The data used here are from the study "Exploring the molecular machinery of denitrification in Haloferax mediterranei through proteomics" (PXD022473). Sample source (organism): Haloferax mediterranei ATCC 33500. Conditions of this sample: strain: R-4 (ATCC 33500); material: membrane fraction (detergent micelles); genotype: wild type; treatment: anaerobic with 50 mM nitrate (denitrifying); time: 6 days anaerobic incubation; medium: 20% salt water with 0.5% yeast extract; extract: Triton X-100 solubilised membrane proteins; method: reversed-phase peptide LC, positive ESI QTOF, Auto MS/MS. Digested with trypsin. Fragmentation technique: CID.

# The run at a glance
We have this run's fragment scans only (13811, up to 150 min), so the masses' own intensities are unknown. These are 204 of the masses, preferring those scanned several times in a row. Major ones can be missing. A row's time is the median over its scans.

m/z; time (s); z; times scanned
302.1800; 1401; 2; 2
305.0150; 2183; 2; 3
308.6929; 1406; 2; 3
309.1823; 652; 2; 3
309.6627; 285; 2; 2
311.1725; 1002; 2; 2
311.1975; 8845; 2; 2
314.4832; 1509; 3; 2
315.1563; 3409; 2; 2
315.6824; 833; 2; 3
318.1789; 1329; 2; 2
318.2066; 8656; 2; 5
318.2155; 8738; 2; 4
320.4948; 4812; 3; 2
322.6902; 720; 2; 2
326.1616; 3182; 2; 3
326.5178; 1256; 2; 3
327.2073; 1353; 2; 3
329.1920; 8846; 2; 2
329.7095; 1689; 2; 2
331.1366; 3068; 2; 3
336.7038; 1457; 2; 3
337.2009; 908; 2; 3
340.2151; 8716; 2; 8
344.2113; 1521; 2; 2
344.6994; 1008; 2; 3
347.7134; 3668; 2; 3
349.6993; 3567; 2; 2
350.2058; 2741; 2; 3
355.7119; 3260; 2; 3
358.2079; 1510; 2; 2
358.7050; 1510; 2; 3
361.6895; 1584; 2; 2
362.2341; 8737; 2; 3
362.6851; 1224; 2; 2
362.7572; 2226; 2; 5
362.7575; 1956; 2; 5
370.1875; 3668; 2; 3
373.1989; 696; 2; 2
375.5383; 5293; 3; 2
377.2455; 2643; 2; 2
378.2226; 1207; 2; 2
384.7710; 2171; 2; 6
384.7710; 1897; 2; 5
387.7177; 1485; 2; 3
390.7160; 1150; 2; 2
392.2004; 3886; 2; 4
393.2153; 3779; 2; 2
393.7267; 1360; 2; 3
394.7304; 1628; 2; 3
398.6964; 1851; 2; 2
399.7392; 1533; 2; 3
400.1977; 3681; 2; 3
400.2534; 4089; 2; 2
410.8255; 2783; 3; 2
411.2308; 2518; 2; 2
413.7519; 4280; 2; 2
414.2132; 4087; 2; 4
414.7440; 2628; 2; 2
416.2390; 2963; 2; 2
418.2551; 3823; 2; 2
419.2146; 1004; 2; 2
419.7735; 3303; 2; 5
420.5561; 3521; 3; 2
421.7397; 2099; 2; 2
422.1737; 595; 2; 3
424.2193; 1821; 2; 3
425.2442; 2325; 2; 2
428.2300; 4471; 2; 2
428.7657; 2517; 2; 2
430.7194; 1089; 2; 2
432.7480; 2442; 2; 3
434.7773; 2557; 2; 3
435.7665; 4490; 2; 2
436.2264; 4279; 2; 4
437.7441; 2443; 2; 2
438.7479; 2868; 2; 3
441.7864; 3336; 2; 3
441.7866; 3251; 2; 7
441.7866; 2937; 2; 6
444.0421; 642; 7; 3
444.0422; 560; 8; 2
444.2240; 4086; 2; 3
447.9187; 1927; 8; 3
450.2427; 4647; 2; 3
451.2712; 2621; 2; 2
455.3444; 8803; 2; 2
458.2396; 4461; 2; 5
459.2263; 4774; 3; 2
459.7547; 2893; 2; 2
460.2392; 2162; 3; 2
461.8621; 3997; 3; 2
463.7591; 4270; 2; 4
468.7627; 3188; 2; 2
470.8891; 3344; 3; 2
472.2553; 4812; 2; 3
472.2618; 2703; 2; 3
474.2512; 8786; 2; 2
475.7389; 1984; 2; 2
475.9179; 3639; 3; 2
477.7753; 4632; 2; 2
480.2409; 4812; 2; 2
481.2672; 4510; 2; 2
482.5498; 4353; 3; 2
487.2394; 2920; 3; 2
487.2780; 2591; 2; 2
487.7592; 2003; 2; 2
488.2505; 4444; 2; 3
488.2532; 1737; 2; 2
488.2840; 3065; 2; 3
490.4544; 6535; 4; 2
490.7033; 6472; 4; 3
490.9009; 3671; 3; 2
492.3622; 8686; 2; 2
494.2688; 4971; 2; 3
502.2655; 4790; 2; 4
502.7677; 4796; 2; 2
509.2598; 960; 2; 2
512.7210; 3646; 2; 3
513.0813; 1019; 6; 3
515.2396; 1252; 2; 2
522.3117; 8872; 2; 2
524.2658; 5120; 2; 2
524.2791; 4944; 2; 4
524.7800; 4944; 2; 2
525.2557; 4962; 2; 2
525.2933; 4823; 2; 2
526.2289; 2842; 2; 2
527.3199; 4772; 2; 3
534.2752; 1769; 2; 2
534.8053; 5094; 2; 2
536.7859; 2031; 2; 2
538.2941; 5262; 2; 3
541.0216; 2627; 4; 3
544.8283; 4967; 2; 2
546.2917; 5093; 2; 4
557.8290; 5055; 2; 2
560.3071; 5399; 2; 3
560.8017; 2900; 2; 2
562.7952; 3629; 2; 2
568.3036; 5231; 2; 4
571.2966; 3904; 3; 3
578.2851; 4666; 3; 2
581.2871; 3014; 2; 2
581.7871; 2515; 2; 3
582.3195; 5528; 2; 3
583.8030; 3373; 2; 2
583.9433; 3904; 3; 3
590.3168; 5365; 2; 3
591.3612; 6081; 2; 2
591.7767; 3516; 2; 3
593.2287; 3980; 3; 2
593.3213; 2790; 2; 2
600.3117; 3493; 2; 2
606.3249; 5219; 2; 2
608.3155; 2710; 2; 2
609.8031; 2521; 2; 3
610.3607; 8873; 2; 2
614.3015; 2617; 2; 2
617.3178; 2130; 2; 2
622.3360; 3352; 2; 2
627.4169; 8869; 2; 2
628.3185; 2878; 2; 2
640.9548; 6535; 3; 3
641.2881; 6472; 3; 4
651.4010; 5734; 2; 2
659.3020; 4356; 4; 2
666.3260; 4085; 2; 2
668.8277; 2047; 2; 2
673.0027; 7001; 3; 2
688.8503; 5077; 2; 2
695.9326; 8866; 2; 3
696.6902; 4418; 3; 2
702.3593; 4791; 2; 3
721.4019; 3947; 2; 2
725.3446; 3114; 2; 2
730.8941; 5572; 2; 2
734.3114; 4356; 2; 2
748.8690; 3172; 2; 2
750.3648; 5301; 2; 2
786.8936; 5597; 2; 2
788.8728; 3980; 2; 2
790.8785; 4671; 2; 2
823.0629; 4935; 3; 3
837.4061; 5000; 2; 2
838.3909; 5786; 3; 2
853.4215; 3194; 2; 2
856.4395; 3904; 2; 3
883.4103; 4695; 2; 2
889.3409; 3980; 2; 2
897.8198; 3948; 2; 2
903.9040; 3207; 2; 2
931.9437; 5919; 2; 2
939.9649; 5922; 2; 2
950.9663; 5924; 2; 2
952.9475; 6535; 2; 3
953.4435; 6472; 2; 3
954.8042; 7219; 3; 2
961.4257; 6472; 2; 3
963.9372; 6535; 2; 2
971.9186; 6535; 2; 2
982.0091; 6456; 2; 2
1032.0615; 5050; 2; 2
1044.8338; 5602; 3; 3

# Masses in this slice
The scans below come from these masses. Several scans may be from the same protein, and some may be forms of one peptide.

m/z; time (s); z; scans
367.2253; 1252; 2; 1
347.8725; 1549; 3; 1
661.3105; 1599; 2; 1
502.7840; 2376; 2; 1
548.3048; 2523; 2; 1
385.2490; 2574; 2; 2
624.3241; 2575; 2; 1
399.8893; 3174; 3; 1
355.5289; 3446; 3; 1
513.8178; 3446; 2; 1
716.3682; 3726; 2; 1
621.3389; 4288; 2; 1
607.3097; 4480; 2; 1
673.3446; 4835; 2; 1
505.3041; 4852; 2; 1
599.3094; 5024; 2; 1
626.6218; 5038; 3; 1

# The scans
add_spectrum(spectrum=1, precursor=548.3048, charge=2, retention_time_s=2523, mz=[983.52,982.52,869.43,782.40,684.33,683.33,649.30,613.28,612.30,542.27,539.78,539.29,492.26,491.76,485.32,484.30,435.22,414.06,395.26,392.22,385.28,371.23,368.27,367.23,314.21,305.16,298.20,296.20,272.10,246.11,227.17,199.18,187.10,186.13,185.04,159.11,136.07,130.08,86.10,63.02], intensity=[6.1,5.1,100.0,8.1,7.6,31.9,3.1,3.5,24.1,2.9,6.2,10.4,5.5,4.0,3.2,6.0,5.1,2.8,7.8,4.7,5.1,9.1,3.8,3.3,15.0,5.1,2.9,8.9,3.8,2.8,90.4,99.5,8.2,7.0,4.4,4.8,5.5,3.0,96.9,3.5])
Suggested sequence: IISVAGYSGTK
Probability: 0.99
Runners-up: n/a
Fragment assignments: y4+ at 392.22, y6+ at 612.30, y7+ at 683.33, y8+ at 782.40, y9+ at 869.43, y9++ at 435.22, y10+ at 982.52, y10++ at 491.76, b2+ at 227.17, b3+ at 314.21, y1-NH3+ at 130.08, b3-H2O+ at 296.20, b4-H2O+ at 395.26, a2+ at 199.18, int. ISVA at 371.23, imm L/I at 86.10, imm Y at 136.07, y10+ 13C at 983.52

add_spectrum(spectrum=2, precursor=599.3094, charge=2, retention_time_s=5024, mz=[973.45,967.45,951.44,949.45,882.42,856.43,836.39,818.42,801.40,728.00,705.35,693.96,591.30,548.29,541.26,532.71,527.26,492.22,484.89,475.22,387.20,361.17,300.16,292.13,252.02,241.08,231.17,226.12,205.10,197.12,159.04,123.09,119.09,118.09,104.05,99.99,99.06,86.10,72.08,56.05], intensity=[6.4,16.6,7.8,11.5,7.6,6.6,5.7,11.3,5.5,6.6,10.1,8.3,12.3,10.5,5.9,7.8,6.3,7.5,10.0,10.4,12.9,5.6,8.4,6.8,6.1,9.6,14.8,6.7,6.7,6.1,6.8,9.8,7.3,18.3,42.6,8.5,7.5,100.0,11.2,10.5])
Suggested sequence: FGSIASTATMIV
Probability: 0.90
Runners-up: n/a
Fragment assignments: y1+ at 118.09, y2+ at 231.17, b2+ at 205.10, b3+ at 292.13, b10+ at 967.45, b4-H2O+ at 387.20, b10-H2O+ at 949.45, int. STAT at 361.17, imm V at 72.08, imm L/I at 86.10, imm M at 104.05

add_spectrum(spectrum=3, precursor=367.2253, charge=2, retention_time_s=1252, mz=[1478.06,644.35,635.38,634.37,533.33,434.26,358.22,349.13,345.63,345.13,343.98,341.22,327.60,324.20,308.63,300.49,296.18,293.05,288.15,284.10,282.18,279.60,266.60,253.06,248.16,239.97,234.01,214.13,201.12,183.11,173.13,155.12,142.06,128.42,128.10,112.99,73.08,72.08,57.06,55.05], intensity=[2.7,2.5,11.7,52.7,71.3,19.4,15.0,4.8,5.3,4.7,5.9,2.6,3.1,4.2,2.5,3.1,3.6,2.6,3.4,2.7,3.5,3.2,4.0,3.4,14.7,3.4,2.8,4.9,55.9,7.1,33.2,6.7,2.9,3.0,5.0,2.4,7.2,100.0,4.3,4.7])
Suggested sequence: VTVSVTK
Probability: 0.60
Runners-up: n/a
Fragment assignments: y2+ at 248.16, y4+ at 434.26, y5+ at 533.33, y6+ at 634.37, b2+ at 201.12, b2-H2O+ at 183.11, b3-H2O+ at 282.18, a2+ at 173.13, int. TVS at 288.15, imm V at 72.08, imm V 13C at 73.08

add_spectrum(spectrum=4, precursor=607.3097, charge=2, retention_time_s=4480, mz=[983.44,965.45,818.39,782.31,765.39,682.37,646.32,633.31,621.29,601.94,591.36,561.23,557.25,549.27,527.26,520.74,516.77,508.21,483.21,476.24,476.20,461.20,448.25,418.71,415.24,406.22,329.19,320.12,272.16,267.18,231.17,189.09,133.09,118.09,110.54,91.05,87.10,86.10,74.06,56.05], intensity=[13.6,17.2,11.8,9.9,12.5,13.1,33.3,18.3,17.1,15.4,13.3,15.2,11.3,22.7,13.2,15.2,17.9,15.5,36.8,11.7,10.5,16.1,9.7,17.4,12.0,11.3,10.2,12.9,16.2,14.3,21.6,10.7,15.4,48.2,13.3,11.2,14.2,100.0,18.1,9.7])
Against scan 2, the neutral mass is about 16.00 Da heavier. Shared peaks include scan 2's y1+ and y2+. Shifted by that mass: scan 2's b10+ to 983.44.
Suggested sequence: FGSIASTATM[+15.9949]IV
Probability: 0.90
Runners-up: n/a
Fragment assignments: y1+ at 118.09, y2+ at 231.17, b5+ at 476.24, b10+ at 983.44, b7-H2O+ at 646.32, b10-H2O+ at 965.45, a5+ at 448.25, imm T at 74.06, imm L/I at 86.10, imm L/I 13C at 87.10

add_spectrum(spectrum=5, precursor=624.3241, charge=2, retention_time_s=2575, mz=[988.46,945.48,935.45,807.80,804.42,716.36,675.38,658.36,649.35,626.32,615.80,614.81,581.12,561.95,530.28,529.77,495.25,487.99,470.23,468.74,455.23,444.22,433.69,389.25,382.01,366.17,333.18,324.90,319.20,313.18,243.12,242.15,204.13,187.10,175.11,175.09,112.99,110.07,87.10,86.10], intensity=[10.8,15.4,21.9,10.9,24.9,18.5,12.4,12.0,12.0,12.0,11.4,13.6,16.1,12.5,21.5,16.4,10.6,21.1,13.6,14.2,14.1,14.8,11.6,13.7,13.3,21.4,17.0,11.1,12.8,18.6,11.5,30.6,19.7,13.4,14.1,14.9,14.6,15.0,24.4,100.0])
Suggested sequence: GAIAMEQSATLR
Probability: 0.90
Runners-up: n/a
Fragment assignments: y3+ at 389.25, y6+ at 675.38, y7+ at 804.42, y8+ at 935.45, y6-NH3+ at 658.36, y9-NH3++ at 495.25, imm L/I at 86.10, imm L/I 13C at 87.10

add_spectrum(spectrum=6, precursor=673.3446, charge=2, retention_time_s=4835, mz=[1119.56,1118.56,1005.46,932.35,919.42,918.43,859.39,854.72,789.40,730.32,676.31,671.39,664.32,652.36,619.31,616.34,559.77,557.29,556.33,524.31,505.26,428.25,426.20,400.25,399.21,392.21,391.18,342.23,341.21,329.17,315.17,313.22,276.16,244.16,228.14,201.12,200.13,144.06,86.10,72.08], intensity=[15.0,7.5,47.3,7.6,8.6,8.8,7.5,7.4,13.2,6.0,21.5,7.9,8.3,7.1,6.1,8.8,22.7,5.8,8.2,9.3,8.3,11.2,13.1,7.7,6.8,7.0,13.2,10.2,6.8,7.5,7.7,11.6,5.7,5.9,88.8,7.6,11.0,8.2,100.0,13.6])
Suggested sequence: GGILSELGDLDEK
Probability: 0.99
Runners-up: n/a
Fragment assignments: y2+ at 276.16, y3+ at 391.18, y6+ at 676.31, y7+ at 789.40, y8+ at 918.43, y9+ at 1005.46, y10+ at 1118.56, y10++ at 559.77, b3+ at 228.14, b4+ at 341.21, b5+ at 428.25, b6+ at 557.29, b7-H2O+ at 652.36, a4+ at 313.22, a5+ at 400.25, int. LS at 201.12, imm L/I at 86.10

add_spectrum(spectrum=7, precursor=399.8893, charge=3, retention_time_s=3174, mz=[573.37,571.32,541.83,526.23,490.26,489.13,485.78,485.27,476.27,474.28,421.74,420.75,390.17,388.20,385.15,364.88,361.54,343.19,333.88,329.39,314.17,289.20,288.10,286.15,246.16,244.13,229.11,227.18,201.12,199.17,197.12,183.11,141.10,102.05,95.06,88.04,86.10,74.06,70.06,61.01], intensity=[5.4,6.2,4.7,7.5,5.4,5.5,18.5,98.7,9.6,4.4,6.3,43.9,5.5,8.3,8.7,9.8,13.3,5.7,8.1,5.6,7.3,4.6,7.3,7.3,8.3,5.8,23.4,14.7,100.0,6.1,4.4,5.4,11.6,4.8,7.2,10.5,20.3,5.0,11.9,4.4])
Suggested sequence: DLELRPDLAR
Probability: 0.98
Runners-up: n/a
Fragment assignments: y2+ at 246.16, y5+ at 571.32, y7++ at 420.75, y8++ at 485.27, y9++ at 541.83, b2+ at 229.11, y8-H2O++ at 476.27, a1+ at 88.04, a2+ at 201.12, imm P at 70.06, imm L/I at 86.10, imm E at 102.05

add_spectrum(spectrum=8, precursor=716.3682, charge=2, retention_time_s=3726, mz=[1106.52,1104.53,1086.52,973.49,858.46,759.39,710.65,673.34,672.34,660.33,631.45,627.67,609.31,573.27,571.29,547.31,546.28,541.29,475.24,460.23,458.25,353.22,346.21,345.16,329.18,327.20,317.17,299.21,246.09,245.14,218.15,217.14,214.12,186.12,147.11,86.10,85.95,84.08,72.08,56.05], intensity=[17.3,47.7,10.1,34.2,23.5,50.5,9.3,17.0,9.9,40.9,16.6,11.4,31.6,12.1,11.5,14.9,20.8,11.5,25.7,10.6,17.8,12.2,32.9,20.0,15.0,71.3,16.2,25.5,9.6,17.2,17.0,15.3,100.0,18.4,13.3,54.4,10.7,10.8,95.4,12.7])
Suggested sequence: unassigned
Several fragments fit a peptide of similar m/z: GGVIMDVVNAEQAK (2+), giving b3+ at 214.12, y2+ at 218.15, b4+ at 327.20, b6+ at 573.27, y6+ at 660.33, b7+ at 672.34, y8+ at 858.46, y9+ at 973.49, y10+ at 1104.53

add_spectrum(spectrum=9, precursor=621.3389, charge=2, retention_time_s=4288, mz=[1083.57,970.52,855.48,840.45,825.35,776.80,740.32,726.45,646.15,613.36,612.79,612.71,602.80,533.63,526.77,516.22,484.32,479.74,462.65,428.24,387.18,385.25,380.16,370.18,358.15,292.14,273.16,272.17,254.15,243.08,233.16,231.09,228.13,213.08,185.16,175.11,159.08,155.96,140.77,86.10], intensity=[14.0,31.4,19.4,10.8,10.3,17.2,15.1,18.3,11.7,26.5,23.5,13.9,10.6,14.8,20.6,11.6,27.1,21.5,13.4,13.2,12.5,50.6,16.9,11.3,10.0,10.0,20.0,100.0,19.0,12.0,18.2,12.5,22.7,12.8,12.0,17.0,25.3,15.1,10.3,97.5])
Suggested sequence: GTLDELEVIPR
Probability: 0.99
Runners-up: n/a
Fragment assignments: y2+ at 272.17, y3+ at 385.25, y4+ at 484.32, y5+ at 613.36, y6+ at 726.45, y7+ at 855.48, y7++ at 428.24, y9+ at 1083.57, b4+ at 387.18, b5+ at 516.22, b9+ at 970.52, b3-H2O+ at 254.15, imm L/I at 86.10

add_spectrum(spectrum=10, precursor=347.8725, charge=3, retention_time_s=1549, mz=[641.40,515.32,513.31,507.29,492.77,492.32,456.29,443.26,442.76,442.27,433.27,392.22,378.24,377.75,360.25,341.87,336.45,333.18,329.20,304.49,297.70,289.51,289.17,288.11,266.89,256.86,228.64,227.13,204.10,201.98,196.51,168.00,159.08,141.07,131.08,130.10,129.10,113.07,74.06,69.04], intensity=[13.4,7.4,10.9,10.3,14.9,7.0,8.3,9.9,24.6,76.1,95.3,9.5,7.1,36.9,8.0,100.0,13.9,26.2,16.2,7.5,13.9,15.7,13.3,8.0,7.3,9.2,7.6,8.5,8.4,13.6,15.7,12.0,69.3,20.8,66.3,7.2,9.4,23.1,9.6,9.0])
Suggested sequence: GTEIKGPIAR
Probability: 0.99
Runners-up: n/a
Fragment assignments: y4+ at 456.29, y5+ at 513.31, y6+ at 641.40, y7++ at 377.75, y8++ at 442.27, b2+ at 159.08, b3+ at 288.11, y8-H2O++ at 433.27, b2-H2O+ at 141.07, b7-H2O++ at 333.18, a2+ at 131.08, parent-H2O+++ at 341.87, imm T at 74.06

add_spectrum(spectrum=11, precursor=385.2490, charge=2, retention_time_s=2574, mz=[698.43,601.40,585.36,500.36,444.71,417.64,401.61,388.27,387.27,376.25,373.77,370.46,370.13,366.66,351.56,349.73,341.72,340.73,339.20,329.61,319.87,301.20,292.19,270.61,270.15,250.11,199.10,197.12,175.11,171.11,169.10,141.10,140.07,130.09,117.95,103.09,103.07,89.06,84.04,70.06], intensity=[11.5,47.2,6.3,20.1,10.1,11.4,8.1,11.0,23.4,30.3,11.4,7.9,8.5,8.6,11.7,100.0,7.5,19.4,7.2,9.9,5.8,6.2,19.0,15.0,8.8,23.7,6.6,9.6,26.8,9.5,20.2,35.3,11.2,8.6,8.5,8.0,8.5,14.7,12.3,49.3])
Suggested sequence: APTLLVR
Probability: 0.90
Runners-up: n/a
Fragment assignments: y3+ at 387.27, y4+ at 500.36, y5+ at 601.40, y5++ at 301.20, y6++ at 349.73, b2+ at 169.10, b3+ at 270.15, y6-H2O++ at 340.73, a2+ at 141.10, parent-H2O++ at 376.25, imm P at 70.06

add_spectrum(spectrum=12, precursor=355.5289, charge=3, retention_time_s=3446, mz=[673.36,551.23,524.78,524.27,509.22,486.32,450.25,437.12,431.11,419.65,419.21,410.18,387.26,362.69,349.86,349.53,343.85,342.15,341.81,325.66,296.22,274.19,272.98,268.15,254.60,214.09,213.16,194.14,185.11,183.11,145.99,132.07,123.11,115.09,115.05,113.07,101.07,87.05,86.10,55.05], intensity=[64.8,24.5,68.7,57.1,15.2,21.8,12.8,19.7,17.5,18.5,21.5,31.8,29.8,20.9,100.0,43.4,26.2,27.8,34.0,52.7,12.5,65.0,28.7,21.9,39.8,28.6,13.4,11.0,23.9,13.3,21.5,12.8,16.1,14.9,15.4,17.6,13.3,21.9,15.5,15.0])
Suggested sequence: not identified

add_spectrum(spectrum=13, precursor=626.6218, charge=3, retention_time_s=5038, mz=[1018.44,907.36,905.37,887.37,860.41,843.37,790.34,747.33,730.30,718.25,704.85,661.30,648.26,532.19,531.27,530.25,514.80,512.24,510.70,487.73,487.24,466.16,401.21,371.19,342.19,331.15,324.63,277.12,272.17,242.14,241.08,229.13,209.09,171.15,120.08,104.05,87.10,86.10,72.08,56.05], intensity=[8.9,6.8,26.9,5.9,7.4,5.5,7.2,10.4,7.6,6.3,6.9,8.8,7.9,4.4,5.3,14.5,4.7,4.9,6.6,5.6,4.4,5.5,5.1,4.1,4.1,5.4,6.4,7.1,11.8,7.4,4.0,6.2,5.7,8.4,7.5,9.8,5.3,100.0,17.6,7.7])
Suggested sequence: FEDNAAVIIDEMEEPR
Probability: 0.99
Runners-up: n/a
Fragment assignments: y2+ at 272.17, y4+ at 530.25, y5+ at 661.30, y5++ at 331.15, y6+ at 790.34, y7+ at 905.37, y8+ at 1018.44, b2+ at 277.12, b6+ at 648.26, b7+ at 747.33, b8+ at 860.41, y4-H2O+ at 512.24, y7-H2O+ at 887.37, b7-NH3+ at 730.30, b8-NH3+ at 843.37, imm V at 72.08, imm L/I at 86.10, imm M at 104.05, imm F at 120.08

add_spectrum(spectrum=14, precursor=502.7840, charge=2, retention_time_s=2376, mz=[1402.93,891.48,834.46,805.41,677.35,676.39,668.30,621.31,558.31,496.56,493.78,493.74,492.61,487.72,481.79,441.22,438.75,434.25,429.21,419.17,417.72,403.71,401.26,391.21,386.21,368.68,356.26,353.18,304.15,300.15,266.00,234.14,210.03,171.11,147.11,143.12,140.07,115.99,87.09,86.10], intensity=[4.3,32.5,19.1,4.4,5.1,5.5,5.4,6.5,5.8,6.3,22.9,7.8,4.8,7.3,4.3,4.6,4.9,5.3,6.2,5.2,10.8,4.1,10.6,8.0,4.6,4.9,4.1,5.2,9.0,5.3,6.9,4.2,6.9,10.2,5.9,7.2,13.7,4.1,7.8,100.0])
Suggested sequence: IGGTELSISK
Probability: 0.90
Runners-up: n/a
Fragment assignments: y4+ at 434.25, y6+ at 676.39, y8+ at 834.46, y9+ at 891.48, b2+ at 171.11, a2+ at 143.12, parent-H2O++ at 493.78, imm L/I at 86.10

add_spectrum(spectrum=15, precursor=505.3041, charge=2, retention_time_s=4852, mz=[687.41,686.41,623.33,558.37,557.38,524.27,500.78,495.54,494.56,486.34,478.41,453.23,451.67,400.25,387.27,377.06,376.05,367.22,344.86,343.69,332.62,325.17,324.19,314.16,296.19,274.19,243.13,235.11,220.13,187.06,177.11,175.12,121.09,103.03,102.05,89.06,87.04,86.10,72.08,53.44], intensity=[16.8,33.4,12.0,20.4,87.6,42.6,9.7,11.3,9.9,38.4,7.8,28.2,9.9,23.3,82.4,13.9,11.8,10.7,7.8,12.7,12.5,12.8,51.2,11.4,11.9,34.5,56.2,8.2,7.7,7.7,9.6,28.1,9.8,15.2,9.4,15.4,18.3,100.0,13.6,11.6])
Suggested sequence: [-17.0265]-QVLEAVIVR
Probability: 0.99
Runners-up: n/a
Fragment assignments: y1+ at 175.12, y2+ at 274.19, y3+ at 387.27, y4+ at 486.34, y5+ at 557.38, y6+ at 686.41, y7++ at 400.25, b3+ at 324.19, b4+ at 453.23, b5+ at 524.27, b6+ at 623.33, int. LE at 243.13, imm V at 72.08, imm L/I at 86.10

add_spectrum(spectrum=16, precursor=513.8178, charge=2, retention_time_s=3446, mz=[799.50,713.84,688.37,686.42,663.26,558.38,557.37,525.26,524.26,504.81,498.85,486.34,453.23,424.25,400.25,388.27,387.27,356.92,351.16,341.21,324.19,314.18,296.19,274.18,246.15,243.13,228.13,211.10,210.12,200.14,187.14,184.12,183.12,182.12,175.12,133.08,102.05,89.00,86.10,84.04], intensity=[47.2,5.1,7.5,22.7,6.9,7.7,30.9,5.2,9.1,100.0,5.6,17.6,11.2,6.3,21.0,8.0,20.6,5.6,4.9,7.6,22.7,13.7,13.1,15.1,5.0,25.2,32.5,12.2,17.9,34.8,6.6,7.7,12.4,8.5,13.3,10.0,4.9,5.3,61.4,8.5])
Against scan 15, the neutral mass is about 17.03 Da heavier. The peaks in common include that scan's y1+, y2+, y3+, y4+, y5+, y6+ and y7++. Shifted by that mass: that scan's b3+ to 341.21.
Suggested sequence: QVLEAVIVR
Probability: 0.99
Runners-up: n/a
Fragment assignments: y1+ at 175.12, y2+ at 274.18, y3+ at 387.27, y4+ at 486.34, y5+ at 557.37, y6+ at 686.42, y7+ at 799.50, y7++ at 400.25, b2+ at 228.13, b3+ at 341.21, b2-H2O+ at 210.12, b2-NH3+ at 211.10, b3-NH3+ at 324.19, b4-NH3+ at 453.23, b5-NH3+ at 524.26, a2+ at 200.14, parent-H2O++ at 504.81, int. LE at 243.13, imm E-H2O at 84.04, imm L/I at 86.10, imm E at 102.05

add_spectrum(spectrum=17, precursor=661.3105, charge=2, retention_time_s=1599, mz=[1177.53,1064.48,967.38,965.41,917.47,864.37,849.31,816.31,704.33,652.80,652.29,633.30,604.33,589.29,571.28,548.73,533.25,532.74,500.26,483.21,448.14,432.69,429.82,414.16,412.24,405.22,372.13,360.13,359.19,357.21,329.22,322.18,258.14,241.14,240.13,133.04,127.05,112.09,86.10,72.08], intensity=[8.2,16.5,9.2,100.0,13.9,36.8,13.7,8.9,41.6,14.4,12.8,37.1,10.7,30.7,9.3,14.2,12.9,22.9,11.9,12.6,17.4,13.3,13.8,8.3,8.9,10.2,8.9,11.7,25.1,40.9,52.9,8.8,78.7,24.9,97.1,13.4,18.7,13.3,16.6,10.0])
Suggested sequence: GSLVTC[+57.0215]ADNTGAR
Probability: 0.99
Runners-up: n/a
Fragment assignments: y6+ at 633.30, y7+ at 704.33, y8+ at 864.37, y8++ at 432.69, y9+ at 965.41, y9++ at 483.21, y10+ at 1064.48, y10++ at 532.74, y11++ at 589.29, b3+ at 258.14, b4+ at 357.21, y5-H2O+ at 500.26, b2-H2O+ at 127.05, b3-H2O+ at 240.13, a4+ at 329.22, parent-NH3++ at 652.80, imm V at 72.08, imm L/I at 86.10, imm R-NH3 at 112.09, imm C(cam) at 133.04

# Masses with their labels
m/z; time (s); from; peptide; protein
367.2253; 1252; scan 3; VTVSVTK (uncertain); rpl14P, if the peptide is right
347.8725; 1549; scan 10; GTEIKGPIAR; rpl14P
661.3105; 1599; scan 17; GSLVTC[+57.0215]ADNTGAR; rpl14P
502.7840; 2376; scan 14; IGGTELSISK; aceB
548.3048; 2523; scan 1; IISVAGYSGTK; rpl14P
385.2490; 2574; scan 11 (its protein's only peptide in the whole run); APTLLVR; narB (rests on one peptide)
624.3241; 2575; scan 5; GAIAMEQSATLR; aceB
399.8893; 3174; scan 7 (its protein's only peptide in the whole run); DLELRPDLAR; fba (rests on one peptide)
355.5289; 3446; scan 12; unknown; -
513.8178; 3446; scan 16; QVLEAVIVR; rpl14P
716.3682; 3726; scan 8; unknown; -
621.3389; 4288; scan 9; GTLDELEVIPR; SpoOM family protein (I3RA56)
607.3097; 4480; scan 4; FGSIASTATM[+15.9949]IV; rpl14P
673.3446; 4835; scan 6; GGILSELGDLDEK; SpoOM family protein (I3RA56)
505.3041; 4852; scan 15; [-17.0265]-QVLEAVIVR; rpl14P
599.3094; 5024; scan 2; FGSIASTATMIV; rpl14P
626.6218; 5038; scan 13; FEDNAAVIIDEMEEPR; rpl14P

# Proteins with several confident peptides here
- Scans 1, 2, 4, 10, 13, 15, 16 and 17: 6 peptides of Large ribosomal subunit protein uL14 (rpl14P, I3R7P9). These scans cover residues 15-27, 31-41, 67-75, 90-115 and 121-132 of its 132 residues. Scan 3 may belong here too.
- Scans 5 and 14: 2 peptides of Malate synthase (aceB, I3R6B0). These scans cover residues 362-383 of its 433 residues.
- Scans 6 and 9: 2 peptides of SpoOM family protein (HFX_5285, I3RA56). These scans cover residues 181-191 and 207-219 of its 245 residues.